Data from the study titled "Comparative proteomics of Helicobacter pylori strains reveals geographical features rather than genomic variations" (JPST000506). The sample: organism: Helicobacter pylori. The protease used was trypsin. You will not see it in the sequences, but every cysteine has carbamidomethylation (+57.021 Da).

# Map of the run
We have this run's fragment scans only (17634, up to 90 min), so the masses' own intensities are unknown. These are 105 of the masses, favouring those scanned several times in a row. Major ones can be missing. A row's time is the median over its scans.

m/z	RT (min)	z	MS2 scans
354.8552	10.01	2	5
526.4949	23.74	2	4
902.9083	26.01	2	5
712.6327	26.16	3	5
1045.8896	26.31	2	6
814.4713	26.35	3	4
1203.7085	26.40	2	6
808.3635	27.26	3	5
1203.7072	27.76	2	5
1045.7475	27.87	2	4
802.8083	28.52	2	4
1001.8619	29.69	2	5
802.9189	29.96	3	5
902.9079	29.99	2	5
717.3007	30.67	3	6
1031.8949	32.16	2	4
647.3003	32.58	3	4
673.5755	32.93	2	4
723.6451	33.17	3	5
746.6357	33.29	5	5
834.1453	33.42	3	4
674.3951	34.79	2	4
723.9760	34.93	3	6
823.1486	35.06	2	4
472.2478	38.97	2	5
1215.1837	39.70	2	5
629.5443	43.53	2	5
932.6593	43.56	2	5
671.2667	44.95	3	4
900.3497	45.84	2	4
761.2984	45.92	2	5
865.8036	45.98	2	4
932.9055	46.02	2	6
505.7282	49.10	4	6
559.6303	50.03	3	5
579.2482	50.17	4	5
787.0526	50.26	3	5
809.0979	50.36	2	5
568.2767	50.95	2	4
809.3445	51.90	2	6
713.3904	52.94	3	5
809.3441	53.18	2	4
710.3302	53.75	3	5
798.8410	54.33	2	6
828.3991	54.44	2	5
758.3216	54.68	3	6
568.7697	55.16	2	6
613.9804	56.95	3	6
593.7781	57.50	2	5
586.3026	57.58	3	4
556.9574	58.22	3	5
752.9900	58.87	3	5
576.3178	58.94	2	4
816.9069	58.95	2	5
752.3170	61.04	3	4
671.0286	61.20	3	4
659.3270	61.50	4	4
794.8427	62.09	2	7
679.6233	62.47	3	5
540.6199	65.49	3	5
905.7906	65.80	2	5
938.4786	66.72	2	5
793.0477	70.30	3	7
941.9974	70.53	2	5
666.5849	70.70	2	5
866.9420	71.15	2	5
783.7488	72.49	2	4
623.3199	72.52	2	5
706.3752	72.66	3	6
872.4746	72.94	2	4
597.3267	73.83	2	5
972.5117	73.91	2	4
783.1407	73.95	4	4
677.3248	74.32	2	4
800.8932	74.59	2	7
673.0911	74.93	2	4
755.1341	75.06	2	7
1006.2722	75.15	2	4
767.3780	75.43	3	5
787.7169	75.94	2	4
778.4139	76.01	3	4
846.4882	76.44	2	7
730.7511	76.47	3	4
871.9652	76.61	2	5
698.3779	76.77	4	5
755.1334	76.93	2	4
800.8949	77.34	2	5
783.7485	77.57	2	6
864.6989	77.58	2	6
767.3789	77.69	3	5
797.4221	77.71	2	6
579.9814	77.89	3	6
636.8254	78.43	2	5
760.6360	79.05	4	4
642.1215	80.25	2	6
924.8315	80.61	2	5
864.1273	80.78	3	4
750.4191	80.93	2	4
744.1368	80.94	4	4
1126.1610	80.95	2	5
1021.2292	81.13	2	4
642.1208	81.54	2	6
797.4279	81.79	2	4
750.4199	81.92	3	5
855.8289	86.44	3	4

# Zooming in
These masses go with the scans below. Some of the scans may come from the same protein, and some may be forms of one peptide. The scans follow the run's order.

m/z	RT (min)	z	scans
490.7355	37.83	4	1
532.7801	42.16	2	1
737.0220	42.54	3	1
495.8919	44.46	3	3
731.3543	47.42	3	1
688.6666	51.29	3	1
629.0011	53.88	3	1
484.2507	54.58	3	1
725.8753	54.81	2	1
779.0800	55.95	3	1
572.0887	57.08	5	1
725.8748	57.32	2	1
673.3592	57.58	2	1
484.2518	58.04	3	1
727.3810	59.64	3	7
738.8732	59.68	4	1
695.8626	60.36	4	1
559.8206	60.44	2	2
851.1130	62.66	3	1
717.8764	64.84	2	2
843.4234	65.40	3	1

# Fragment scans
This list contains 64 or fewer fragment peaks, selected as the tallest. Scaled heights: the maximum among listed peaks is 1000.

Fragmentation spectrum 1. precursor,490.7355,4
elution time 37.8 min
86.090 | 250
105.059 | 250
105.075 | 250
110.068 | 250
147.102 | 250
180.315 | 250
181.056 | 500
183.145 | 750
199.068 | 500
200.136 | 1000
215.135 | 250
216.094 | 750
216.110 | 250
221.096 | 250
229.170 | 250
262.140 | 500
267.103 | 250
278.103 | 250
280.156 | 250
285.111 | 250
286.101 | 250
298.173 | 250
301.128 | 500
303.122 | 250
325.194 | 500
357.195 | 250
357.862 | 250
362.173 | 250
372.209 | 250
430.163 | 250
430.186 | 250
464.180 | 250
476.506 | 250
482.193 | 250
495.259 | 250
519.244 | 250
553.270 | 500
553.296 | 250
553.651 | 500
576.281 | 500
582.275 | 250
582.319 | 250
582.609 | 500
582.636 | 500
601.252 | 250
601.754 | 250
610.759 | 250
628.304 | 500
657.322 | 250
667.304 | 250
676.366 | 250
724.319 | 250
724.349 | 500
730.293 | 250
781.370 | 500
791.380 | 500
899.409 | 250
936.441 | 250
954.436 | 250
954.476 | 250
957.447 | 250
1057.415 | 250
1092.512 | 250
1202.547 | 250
Marked peaks:
* 262.140 = y2
* 628.304 = y5
* 791.380 = y6
* 954.436 = y7
* 610.759 = y9 2+
* 667.304 = y10 2+
* 553.270 = y13 3+
* 582.275 = y14 3+
* 216.094 = b2
* 601.754 = y9-H2O 2+
* 199.068 = b2-NH3
* 286.101 = b3-NH3
* 495.259 = b5-H2O
* 576.281 = b10-H2O 2+
* 601.252 = int. HYYH
* 582.609 = y14 3+ isotope
Putative peptide: SQSPINIEHYYHTQDK
Conf.: 99%

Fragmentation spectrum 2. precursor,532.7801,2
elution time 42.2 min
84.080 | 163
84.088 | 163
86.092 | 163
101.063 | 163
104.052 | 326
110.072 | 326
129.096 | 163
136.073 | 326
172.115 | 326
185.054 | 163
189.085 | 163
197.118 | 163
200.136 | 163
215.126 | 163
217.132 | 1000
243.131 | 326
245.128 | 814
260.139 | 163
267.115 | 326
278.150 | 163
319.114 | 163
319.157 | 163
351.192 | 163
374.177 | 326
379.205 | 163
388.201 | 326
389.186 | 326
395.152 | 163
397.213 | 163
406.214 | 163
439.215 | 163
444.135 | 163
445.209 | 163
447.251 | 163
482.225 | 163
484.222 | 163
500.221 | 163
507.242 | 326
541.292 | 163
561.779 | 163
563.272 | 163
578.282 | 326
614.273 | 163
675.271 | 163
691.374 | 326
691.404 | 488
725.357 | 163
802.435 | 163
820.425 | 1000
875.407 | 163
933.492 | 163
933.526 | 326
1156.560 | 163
Marked peaks:
* 691.404 = y6
* 820.425 = y7
* 933.526 = y8
* 245.128 = b2
* 374.177 = b3
* 802.435 = y7-H2O
* 84.080 = imm(K-NH3)
* 104.052 = imm(M)
Putative peptide: MIEGM(+15.99)RIAK
Conf.: 75%
Close rivals: anything else, probability 25%

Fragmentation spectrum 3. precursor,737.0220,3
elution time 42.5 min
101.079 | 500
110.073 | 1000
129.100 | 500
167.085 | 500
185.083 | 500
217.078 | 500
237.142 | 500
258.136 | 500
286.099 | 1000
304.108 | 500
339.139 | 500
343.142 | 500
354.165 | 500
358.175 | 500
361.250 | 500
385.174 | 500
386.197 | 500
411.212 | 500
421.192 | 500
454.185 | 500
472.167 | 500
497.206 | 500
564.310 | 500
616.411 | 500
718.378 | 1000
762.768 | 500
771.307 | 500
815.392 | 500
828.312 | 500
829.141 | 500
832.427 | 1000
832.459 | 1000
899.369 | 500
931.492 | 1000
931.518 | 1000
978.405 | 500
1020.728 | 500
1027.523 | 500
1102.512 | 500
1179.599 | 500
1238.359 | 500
Marked peaks:
* 361.250 = y3
* 718.378 = y7
* 832.427 = y8
* 931.492 = y9
* 1179.599 = y11
* 217.078 = b2
* 304.108 = b3
* 815.392 = y8-NH3
* 286.099 = b3-H2O
* 385.174 = b4-H2O
* 899.369 = b10-H2O
Putative peptide: TDSVSDGPSALTM(+15.99)VNGGQDLTK
Conf.: 90%

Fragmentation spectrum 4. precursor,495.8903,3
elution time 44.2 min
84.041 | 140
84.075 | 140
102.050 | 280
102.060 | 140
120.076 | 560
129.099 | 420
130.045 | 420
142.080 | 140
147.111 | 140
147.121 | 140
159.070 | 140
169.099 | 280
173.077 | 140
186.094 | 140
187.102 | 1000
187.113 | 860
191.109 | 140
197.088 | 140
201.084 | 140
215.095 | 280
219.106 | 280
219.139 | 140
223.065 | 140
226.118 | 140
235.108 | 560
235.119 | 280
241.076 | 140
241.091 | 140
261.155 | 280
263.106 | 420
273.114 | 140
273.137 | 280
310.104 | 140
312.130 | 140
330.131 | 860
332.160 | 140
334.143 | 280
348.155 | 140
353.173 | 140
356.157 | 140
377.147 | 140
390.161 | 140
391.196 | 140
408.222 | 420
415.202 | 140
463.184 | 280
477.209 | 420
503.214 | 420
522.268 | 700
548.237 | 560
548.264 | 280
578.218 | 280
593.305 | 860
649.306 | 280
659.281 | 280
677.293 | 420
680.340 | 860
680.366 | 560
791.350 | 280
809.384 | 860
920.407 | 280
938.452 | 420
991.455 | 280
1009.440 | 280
Marked peaks:
* 147.111 = y1
* 261.155 = y2
* 408.222 = y3
* 522.268 = y4
* 593.305 = y5
* 680.340 = y6
* 809.384 = y7
* 1009.440 = y9
* 330.131 = b3
* 548.237 = b5
* 391.196 = y3-NH3
* 332.160 = y6-NH3 2+
* 920.407 = y8-H2O
* 991.455 = y9-H2O
* 677.293 = y12-NH3 2+
* 197.088 = b2-H2O
* 334.143 = int. DFA
* 348.155 = int. FAE
* 463.184 = int. DFAE
Putative peptide: DVDFAEESANFNK
Conf.: 99%

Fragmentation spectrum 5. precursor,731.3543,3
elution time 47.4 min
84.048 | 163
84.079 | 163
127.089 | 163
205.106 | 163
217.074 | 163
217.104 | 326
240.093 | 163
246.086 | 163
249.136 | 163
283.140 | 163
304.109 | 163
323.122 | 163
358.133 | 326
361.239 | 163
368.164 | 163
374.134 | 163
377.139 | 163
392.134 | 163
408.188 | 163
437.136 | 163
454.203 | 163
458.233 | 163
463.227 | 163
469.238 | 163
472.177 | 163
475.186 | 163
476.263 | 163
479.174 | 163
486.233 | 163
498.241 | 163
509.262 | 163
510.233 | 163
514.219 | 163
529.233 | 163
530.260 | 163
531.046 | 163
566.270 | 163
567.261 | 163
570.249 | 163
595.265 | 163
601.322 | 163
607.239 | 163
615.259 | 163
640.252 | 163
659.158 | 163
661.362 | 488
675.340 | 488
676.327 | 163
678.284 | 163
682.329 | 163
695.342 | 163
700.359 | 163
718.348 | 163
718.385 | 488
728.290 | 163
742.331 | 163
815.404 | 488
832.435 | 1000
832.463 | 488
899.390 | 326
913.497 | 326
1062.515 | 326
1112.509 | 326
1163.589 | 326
Marked peaks:
* 361.239 = y3
* 476.263 = y4
* 661.362 = y6
* 718.385 = y7
* 1062.515 = y10
* 1163.589 = y11
* 304.109 = b3
* 700.359 = y7-H2O
* 815.404 = y8-NH3
* 408.188 = y8-NH3 2+
* 899.390 = b10-NH3
* 1112.509 = b12-H2O
* 358.133 = int. GGQD
* 84.079 = imm(K-NH3)
Putative peptide: TDSVSNGPSALTMVNGGQDLTK
Conf.: 90%

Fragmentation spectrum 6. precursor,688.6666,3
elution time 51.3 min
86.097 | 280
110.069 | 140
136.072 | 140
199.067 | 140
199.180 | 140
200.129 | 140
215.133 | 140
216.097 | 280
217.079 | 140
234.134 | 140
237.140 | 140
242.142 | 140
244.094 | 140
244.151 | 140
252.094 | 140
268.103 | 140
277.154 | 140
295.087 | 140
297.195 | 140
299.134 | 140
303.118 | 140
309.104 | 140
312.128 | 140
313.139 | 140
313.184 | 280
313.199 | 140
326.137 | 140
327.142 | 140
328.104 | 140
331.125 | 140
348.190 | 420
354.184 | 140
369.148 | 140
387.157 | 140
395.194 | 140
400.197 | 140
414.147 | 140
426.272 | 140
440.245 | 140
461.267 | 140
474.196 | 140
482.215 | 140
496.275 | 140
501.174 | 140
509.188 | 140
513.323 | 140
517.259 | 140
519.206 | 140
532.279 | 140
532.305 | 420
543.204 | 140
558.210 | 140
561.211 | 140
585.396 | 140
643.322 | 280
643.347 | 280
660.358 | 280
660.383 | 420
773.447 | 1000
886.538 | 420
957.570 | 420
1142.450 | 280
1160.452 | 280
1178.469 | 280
Marked peaks:
* 348.190 = y3
* 461.267 = y4
* 532.305 = y5
* 660.358 = y6
* 773.447 = y7
* 886.538 = y8
* 957.570 = y9
* 217.079 = b2
* 331.125 = b3
* 519.206 = b5
* 643.347 = y6-NH3
* 1160.452 = b11-H2O
* 313.184 = int. IQA
* 426.272 = int. AIIQ
* 86.097 = imm(L/I)
Putative peptide: ESNTSEENTDAIIQAINSK
Conf.: 99%

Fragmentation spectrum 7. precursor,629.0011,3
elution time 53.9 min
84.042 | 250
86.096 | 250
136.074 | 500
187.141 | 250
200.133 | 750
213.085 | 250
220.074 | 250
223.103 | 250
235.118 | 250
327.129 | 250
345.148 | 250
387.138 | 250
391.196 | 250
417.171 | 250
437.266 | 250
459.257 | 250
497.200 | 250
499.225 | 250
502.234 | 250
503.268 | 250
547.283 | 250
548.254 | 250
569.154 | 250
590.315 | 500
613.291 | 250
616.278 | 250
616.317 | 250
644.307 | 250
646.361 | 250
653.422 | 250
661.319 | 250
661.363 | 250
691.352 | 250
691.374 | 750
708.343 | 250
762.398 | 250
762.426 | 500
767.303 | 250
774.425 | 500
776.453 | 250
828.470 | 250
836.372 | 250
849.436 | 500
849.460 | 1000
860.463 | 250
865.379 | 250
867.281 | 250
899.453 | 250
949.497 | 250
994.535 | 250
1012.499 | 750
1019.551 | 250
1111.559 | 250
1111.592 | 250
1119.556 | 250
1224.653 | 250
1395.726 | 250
Marked peaks:
* 590.315 = y5
* 691.352 = y6
* 762.398 = y7
* 849.436 = y8
* 1012.499 = y9
* 1111.559 = y10
* 1224.653 = y11
* 1395.726 = y13
* 391.196 = b3
* 547.283 = b5
* 661.319 = b6
* 774.425 = b7
* 644.307 = b6-NH3
* 86.096 = imm(L/I)
* 136.074 = imm(Y)
Putative peptide: NIYVGNLVYSATSEQVK
Conf.: 99%

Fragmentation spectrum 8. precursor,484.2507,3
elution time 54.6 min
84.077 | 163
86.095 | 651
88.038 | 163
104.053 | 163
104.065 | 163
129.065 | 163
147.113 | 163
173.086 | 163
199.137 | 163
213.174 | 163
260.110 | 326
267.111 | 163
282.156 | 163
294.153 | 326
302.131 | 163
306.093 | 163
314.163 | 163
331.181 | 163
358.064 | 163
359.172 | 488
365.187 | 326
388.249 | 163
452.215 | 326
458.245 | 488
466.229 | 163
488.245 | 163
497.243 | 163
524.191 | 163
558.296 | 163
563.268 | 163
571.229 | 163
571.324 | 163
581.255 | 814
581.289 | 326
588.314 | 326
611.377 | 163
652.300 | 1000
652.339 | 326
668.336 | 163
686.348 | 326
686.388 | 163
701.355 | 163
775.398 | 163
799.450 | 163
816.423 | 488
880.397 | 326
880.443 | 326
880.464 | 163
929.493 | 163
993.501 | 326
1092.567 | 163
Marked peaks:
* 147.113 = y1
* 294.153 = y2
* 365.187 = y3
* 452.215 = y4
* 581.255 = y5
* 652.300 = y6
* 880.397 = y8
* 993.501 = y9
* 497.243 = y9 2+
* 1092.567 = y10
* 129.065 = b2
* 260.110 = b3
* 359.172 = b4
* 458.245 = b5
* 571.324 = b6
* 686.348 = b7
* 799.450 = b8
* 929.493 = y9-CH4SO
* 488.245 = y9-H2O 2+
* 668.336 = b7-H2O
* 331.181 = a4
* 86.095 = imm(L/I)
* 104.053 = imm(M)
Putative peptide: GAMVVIDIAESAM(+15.99)K
Conf.: 99%

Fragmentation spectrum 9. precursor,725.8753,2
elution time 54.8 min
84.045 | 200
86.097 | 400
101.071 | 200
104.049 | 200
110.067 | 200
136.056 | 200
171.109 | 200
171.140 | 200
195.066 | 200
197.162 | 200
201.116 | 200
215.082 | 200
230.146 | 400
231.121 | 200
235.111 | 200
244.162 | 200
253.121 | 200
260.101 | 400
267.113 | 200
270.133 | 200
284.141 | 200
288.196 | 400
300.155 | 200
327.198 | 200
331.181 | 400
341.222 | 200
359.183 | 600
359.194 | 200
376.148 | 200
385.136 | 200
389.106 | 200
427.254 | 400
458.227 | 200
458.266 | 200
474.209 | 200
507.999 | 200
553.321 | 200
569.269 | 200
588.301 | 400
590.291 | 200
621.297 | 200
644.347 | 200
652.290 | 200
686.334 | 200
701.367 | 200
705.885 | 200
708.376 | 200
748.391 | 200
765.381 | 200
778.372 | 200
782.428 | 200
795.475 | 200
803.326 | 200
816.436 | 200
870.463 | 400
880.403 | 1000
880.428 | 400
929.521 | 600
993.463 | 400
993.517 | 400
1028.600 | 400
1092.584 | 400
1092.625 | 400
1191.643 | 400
Marked peaks:
* 652.290 = y6
* 765.381 = y7
* 880.403 = y8
* 1191.643 = y11
* 260.101 = b3
* 870.463 = b9
* 230.146 = y2-CH4SO
* 553.321 = b6-H2O
* 101.071 = a2
* 84.045 = imm(E-H2O)
* 86.097 = imm(L/I)
Putative peptide: GAMVVIDIAESAM(+15.99)K
Conf.: 90%

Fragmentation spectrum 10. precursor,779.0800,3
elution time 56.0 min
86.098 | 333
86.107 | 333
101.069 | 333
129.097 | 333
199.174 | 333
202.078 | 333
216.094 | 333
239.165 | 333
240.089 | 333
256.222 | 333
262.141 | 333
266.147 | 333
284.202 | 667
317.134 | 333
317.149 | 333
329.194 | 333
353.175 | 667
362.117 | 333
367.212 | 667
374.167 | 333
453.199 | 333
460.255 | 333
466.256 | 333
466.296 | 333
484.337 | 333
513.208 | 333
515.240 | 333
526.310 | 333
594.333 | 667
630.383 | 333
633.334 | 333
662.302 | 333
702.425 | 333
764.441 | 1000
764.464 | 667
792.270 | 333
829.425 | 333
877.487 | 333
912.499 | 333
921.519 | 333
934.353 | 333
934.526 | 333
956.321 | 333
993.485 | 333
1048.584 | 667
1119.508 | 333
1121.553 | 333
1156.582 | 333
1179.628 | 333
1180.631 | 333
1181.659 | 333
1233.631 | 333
Marked peaks:
* 764.441 = y7
* 934.526 = y9
* 1048.584 = y10
* 1179.628 = y11
* 284.202 = b3
* 1156.582 = b12
* 1233.631 = y12-NH3
* 466.296 = b5-H2O
* 317.149 = int. SQT
* 86.098 = imm(L/I)
* 1180.631 = y11 isotope
Putative peptide: IGLISSQTNNGAMNGIGVQIGYK
Conf.: 40%
Close rivals: IGIISSQTNNGAMNGIGVQIGYK, probability 20%; anything else, probability 40%
The I/L forms fit the peaks equally well.

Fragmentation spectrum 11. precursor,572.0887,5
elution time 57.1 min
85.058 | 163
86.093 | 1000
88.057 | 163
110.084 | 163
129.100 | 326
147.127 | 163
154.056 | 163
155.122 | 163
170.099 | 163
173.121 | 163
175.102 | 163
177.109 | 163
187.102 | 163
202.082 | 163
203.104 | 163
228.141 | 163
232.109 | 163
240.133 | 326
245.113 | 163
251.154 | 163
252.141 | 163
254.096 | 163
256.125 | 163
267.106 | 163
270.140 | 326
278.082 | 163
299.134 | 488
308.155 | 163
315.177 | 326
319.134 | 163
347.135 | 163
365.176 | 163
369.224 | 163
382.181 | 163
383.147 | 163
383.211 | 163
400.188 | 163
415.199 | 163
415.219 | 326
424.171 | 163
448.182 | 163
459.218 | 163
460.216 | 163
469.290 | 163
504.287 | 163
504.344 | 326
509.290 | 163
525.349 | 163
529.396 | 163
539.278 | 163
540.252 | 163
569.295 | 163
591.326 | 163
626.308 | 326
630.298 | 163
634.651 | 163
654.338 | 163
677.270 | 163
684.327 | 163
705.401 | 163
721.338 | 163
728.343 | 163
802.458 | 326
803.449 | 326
Marked peaks:
* 705.401 = y6
* 802.458 = y7
* 459.218 = b5
* 240.133 = b3-H2O
Putative peptide: GSLSNLNNTYNSITTTASNTPNSPFLK
Conf.: 60%
Close rivals: anything else, probability 40%

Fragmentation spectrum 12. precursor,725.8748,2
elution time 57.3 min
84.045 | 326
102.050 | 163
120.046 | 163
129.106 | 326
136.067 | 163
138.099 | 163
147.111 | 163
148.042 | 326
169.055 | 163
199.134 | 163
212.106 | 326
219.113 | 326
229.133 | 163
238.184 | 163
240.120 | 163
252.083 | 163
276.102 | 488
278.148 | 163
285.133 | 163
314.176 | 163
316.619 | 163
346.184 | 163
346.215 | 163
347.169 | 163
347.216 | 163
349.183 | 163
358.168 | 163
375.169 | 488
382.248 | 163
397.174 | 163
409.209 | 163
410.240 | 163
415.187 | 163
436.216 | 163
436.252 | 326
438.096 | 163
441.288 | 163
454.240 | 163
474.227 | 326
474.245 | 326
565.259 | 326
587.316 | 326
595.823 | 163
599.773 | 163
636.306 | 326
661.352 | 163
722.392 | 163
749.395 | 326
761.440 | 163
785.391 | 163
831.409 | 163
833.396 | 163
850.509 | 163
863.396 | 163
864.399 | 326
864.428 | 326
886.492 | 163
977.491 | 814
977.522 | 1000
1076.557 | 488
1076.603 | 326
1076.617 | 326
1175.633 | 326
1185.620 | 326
Marked peaks:
* 147.111 = y1
* 278.148 = y2
* 349.183 = y3
* 436.216 = y4
* 565.259 = y5
* 636.306 = y6
* 749.395 = y7
* 864.399 = y8
* 977.491 = y9
* 1076.557 = y10
* 1175.633 = y11
* 276.102 = b3
* 375.169 = b4
* 474.245 = b5
* 587.316 = b6
* 410.240 = b5-CH4SO
* 84.045 = imm(E-H2O)
Putative peptide: GAM(+15.99)VVIDIAESAMK
Conf.: 99%

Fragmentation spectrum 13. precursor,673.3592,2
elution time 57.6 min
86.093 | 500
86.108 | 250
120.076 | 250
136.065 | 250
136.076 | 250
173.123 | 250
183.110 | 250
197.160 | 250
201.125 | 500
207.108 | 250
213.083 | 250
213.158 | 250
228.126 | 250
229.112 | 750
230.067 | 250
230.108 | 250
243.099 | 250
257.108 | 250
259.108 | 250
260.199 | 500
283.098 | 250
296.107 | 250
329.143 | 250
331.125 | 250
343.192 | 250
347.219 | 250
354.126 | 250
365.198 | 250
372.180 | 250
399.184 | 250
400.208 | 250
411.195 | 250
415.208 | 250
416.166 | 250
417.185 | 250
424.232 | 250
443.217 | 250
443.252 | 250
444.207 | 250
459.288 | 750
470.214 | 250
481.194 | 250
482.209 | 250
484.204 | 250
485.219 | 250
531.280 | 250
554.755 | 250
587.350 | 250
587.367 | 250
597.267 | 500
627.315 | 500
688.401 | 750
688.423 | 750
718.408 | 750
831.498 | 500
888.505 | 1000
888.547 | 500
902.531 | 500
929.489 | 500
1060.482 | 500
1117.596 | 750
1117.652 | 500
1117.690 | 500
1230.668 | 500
Marked peaks:
* 260.199 = y2
* 718.408 = y6
* 831.498 = y7
* 902.531 = y8
* 1117.596 = y11
* 444.207 = b5
* 443.252 = y8-NH3 2+
* 201.125 = a2
Putative peptide: DISGAALEELSLK
Conf.: 90%

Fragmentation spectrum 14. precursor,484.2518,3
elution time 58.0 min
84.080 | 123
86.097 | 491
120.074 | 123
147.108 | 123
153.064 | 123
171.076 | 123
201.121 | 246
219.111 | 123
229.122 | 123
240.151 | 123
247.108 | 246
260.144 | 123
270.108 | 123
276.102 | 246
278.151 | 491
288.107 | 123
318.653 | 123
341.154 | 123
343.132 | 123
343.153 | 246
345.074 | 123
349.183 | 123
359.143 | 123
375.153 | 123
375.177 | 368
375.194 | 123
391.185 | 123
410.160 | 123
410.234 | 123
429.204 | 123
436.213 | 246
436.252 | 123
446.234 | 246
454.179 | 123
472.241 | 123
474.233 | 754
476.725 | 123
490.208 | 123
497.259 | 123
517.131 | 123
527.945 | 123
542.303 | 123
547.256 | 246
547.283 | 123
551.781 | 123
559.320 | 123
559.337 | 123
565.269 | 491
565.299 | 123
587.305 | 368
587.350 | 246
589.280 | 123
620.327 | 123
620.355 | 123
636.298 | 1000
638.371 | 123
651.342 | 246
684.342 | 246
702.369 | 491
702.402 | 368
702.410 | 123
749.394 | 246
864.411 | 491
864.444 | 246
The same neutral mass as scan 12, in a different charge state. Recurring here: that scan's b3, b4, b5, y2, y5, y6, y7 and y8.
Marked peaks:
* 278.151 = y2
* 565.269 = y5
* 636.298 = y6
* 318.653 = y6 2+
* 749.394 = y7
* 375.194 = y7 2+
* 864.411 = y8
* 276.102 = b3
* 375.177 = b4
* 474.233 = b5
* 260.144 = y2-H2O
* 547.256 = y5-H2O
* 684.342 = b7-H2O
* 84.080 = imm(K-NH3)
* 86.097 = imm(L/I)
Putative peptide: GAM(+15.99)VVIDIAESAMK
Conf.: 99%

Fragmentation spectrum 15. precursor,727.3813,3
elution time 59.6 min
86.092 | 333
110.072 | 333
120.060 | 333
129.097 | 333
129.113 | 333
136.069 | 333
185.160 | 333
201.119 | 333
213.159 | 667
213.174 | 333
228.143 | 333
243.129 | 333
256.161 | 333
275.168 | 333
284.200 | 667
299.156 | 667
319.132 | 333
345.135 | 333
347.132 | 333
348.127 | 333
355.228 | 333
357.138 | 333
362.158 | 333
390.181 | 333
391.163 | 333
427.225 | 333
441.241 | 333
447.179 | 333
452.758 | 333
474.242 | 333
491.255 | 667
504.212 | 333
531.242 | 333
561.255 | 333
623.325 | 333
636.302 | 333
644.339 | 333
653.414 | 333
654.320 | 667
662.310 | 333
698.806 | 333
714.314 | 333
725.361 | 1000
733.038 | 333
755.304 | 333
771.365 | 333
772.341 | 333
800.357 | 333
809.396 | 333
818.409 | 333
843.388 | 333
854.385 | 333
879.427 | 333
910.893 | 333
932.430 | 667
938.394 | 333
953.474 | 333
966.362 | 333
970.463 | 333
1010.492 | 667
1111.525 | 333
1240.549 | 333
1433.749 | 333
Marked peaks:
* 275.168 = y2
* 491.255 = y4
* 654.320 = y5
* 725.361 = y6
* 854.385 = y7
* 953.474 = y8
* 1010.492 = y9
* 1111.525 = y10
* 1240.549 = y11
* 213.159 = b2
* 284.200 = b3
* 355.228 = b4
* 653.414 = b7
* 636.302 = y5-H2O
Putative peptide: LVAAINAVTSETGVEAYTDQK
Conf.: 99%

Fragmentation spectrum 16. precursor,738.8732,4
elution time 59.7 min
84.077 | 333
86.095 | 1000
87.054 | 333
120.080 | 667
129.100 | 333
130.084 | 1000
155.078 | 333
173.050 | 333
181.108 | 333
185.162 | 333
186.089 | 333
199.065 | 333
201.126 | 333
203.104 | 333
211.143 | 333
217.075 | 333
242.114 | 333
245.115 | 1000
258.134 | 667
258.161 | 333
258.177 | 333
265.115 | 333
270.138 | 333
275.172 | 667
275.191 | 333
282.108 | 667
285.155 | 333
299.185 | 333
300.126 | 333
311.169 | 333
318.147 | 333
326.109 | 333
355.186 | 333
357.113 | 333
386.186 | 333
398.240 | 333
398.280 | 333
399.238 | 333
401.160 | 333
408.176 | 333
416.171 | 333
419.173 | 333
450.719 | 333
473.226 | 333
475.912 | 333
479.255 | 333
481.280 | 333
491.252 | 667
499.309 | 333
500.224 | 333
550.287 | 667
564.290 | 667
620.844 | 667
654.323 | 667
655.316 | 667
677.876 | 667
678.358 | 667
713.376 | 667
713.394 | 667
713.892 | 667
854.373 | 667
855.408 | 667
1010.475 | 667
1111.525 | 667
Against scan 15, the neutral mass is about 772.34 Da heavier. The peaks in common include scan 15's y2, y4, y7, y9 and y10.
Marked peaks:
* 275.172 = y2
* 491.252 = y4
* 854.373 = y7
* 1010.475 = y9
* 1111.525 = y10
* 564.290 = b11 2+
* 620.844 = b12 2+
* 713.376 = b14 2+
* 475.912 = b14 3+
* 130.084 = y1-NH3
* 300.126 = b6-H2O 2+
* 285.155 = int. NAV
* 398.240 = int. INAV
* 86.095 = imm(L/I)
* 87.054 = imm(N)
Putative peptide: KNDSDGRLVAAINAVTSETGVEAYTDQK
Conf.: 90%

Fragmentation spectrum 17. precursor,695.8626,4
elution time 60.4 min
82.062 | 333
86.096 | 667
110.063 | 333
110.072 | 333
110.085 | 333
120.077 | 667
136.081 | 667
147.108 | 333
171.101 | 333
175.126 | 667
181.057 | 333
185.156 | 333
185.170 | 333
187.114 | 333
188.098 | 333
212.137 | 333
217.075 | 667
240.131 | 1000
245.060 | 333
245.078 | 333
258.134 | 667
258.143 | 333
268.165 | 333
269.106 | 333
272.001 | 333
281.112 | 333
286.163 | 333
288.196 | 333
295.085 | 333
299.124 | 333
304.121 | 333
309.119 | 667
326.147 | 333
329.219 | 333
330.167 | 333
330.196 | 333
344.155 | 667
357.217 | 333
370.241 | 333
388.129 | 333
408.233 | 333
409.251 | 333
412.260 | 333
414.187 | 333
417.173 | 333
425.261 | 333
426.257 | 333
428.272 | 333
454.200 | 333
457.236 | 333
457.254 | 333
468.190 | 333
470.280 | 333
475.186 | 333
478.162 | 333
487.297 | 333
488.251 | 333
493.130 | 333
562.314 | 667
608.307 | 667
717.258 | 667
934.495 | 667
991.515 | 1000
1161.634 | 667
Marked peaks:
* 425.261 = y3
* 562.314 = y4
* 934.495 = y8
* 991.515 = y9
* 1161.634 = y11
* 258.143 = b3
* 357.217 = b4
* 408.233 = y3-NH3
* 240.131 = b3-H2O
* 329.219 = a4
* 457.236 = int. IDEV
* 86.096 = imm(L/I)
* 110.072 = imm(H)
Putative peptide: ASVVVIIDEVDSNNYGLGGESVHHLR as its M+1 isotope
Conf.: 65%
Close rivals: anything else, probability 35%

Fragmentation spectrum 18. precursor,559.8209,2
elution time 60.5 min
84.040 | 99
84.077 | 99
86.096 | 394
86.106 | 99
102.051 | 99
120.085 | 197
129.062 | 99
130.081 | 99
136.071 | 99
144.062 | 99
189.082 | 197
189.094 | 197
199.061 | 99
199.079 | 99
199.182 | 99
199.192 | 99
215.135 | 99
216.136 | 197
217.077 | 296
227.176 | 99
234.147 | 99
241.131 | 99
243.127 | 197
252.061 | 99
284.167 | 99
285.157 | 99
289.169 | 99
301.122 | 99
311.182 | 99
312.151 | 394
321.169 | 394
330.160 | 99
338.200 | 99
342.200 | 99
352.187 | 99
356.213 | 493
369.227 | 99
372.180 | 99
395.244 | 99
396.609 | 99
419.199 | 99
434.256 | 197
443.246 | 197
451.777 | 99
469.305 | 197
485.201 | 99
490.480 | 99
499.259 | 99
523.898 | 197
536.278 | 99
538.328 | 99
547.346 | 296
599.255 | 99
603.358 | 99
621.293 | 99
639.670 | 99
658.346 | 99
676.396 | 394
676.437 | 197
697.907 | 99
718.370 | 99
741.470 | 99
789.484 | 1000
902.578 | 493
Marked peaks:
* 234.147 = y2
* 434.256 = y4
* 547.346 = y5
* 676.396 = y6
* 789.484 = y7
* 395.244 = y7 2+
* 451.777 = y8 2+
* 330.160 = b3
* 443.246 = b4
* 216.136 = y2-H2O
* 312.151 = b3-H2O
* 469.305 = int. IIEI
* 86.096 = imm(L/I)
Putative peptide: DTIIEILSSK
Conf.: 99%

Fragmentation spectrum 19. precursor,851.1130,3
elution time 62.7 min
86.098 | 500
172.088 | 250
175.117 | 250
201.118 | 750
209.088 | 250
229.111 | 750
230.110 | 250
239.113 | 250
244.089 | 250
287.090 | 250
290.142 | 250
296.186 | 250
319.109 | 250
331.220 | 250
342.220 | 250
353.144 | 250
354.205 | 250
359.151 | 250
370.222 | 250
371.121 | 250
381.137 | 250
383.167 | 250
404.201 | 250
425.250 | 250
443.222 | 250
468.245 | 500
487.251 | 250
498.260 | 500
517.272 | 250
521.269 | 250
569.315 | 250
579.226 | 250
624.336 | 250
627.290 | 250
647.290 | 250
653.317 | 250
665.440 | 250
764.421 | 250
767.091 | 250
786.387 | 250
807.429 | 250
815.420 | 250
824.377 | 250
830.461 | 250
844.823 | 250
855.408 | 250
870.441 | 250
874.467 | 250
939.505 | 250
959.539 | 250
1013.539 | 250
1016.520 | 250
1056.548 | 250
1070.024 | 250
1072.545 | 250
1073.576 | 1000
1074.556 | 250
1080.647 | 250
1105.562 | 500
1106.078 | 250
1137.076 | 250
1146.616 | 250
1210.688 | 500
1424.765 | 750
Marked peaks:
* 175.117 = y1
* 290.142 = y2
* 517.272 = y4
* 830.461 = y7
* 1016.520 = y9
* 1073.576 = y10
* 1424.765 = y13
* 870.441 = y16 2+
* 1070.024 = y20 2+
* 1105.562 = y21 2+
* 229.111 = b2
* 1074.556 = b21 2+
* 1056.548 = y10-NH3
* 201.118 = a2
* 244.089 = int. GGE
* 86.098 = imm(L/I)
Putative peptide: DLIANGDISIDTLHGGESLIINDR
Conf.: 90%

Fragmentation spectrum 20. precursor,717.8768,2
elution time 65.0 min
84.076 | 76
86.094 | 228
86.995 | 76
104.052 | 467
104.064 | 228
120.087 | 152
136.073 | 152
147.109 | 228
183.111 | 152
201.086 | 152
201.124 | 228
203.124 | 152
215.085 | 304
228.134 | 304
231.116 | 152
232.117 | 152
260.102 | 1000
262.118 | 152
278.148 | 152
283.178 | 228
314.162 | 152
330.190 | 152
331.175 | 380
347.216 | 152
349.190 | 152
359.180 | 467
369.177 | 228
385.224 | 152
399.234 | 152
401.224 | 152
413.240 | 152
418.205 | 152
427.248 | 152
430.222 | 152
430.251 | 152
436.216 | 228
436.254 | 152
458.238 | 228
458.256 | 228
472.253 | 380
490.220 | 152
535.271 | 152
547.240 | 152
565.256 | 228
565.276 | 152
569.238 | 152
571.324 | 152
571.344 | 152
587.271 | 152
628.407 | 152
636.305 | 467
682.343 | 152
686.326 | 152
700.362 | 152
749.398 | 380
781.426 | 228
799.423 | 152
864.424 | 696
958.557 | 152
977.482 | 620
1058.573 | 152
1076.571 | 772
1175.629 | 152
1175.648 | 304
Relative to scan 8, the neutral mass is about 15.99 Da lighter. The peaks in common include scan 8's b3, b4, b5 and b6. Shifted by that mass: that scan's y3 to 349.190, y4 to 436.216, y5 to 565.256, y6 to 636.305, y8 to 864.424.
Marked peaks:
* 278.148 = y2
* 349.190 = y3
* 436.216 = y4
* 565.256 = y5
* 636.305 = y6
* 749.398 = y7
* 864.424 = y8
* 977.482 = y9
* 1076.571 = y10
* 1175.629 = y11
* 260.102 = b3
* 359.180 = b4
* 458.238 = b5
* 571.324 = b6
* 799.423 = b8
* 331.175 = y3-H2O
* 418.205 = y4-H2O
* 1058.573 = y10-H2O
* 781.426 = b8-H2O
* 201.086 = int. AE
* 231.116 = int. MV
* 413.240 = int. IDIA
* 86.094 = imm(L/I)
* 104.052 = imm(M)
Putative peptide: GAMVVIDIAESAMK
Conf.: 99%

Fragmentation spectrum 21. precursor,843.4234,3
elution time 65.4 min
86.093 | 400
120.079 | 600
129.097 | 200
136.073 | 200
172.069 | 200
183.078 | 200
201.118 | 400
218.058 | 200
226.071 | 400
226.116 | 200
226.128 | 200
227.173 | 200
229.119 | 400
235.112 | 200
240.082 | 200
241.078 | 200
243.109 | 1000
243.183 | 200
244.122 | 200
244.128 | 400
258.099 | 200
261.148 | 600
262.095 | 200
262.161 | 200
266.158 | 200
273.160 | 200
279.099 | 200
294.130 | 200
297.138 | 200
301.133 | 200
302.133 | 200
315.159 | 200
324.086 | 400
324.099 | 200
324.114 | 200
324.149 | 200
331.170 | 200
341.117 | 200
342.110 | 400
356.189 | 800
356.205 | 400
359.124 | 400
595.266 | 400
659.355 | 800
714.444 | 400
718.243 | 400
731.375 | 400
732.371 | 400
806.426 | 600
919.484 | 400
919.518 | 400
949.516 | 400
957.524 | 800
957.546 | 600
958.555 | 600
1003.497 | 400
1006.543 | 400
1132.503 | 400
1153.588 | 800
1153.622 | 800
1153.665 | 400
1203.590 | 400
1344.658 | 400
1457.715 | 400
Marked peaks:
* 273.160 = y4 2+
* 659.355 = y5
* 806.426 = y6
* 919.484 = y7
* 1006.543 = y8
* 1153.588 = y9
* 172.069 = b2
* 243.109 = b3
* 356.189 = b4
* 1132.503 = b11
* 244.128 = int. ATA
* 302.133 = int. EAT
* 120.079 = imm(F)
Putative peptide: NGALISM(+15.99)ENGEATAFSLFNIQER
Conf.: 90%

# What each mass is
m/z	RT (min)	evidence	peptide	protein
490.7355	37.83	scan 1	SQSPINIEHYYHTQDK	carbonic anhydrase (A0AAC8N261)
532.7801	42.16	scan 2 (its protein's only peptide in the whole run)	MIEGM(+15.99)RIAK (uncertain)	Uncharacterized protein (A0A3G1LX42), if the peptide is right (rests on one peptide)
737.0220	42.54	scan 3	TDSVSDGPSALTM(+15.99)VNGGQDLTK	flaA (or a close relative)
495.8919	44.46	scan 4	DVDFAEESANFNK	flaA
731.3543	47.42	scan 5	TDSVSNGPSALTMVNGGQDLTK	flaA
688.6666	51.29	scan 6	ESNTSEENTDAIIQAINSK	fliD
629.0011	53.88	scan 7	NIYVGNLVYSATSEQVK	RNA-binding protein (A0A083YF93)
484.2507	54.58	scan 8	GAMVVIDIAESAM(+15.99)K	flaA
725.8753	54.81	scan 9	GAMVVIDIAESAM(+15.99)K	flaA
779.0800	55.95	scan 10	IGLISSQTNNGAMNGIGVQIGYK (only a guess)	Putative Outer membrane protein (A0A6F8EKS1), if the peptide is right
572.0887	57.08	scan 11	GSLSNLNNTYNSITTTASNTPNSPFLK (uncertain)	Putative Outer membrane protein (A0A6F8EKS1), if the peptide is right
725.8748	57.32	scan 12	GAM(+15.99)VVIDIAESAMK	flaA
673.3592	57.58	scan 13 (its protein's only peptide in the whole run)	DISGAALEELSLK	Sialidase (A0AB73QKM9) (rests on one peptide)
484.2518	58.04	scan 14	GAM(+15.99)VVIDIAESAMK	flaA
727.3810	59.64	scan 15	LVAAINAVTSETGVEAYTDQK	flaA
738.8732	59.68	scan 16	KNDSDGRLVAAINAVTSETGVEAYTDQK	flaA
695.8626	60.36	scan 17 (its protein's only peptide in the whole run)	ASVVVIIDEVDSNNYGLGGESVHHLR as its M+1 isotope (uncertain)	Tautomerase (A0A086RNY5), if the peptide is right (rests on one peptide)
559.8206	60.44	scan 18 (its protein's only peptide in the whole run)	DTIIEILSSK	fliL (rests on one peptide)
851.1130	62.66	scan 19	DLIANGDISIDTLHGGESLIINDR	fliD
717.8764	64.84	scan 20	GAMVVIDIAESAMK	flaA
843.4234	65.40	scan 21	NGALISM(+15.99)ENGEATAFSLFNIQER	bipA

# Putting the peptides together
- Scans 3, 4, 5, 8, 9, 12, 14, 15, 16 and 20: 6 peptides of Flagellin A (flaA, P0A0S1). These scans cover residues 267-294, 311-332, 419-432 and 471-483 of its 510 residues. 1 of the peptides could also come from a close relative.
- Scans 6 and 19: 2 peptides of Flagellar hook-associated protein 2 (fliD, A0AAE7TSF8). These scans cover residues 270-293 and 351-369 of its 685 residues.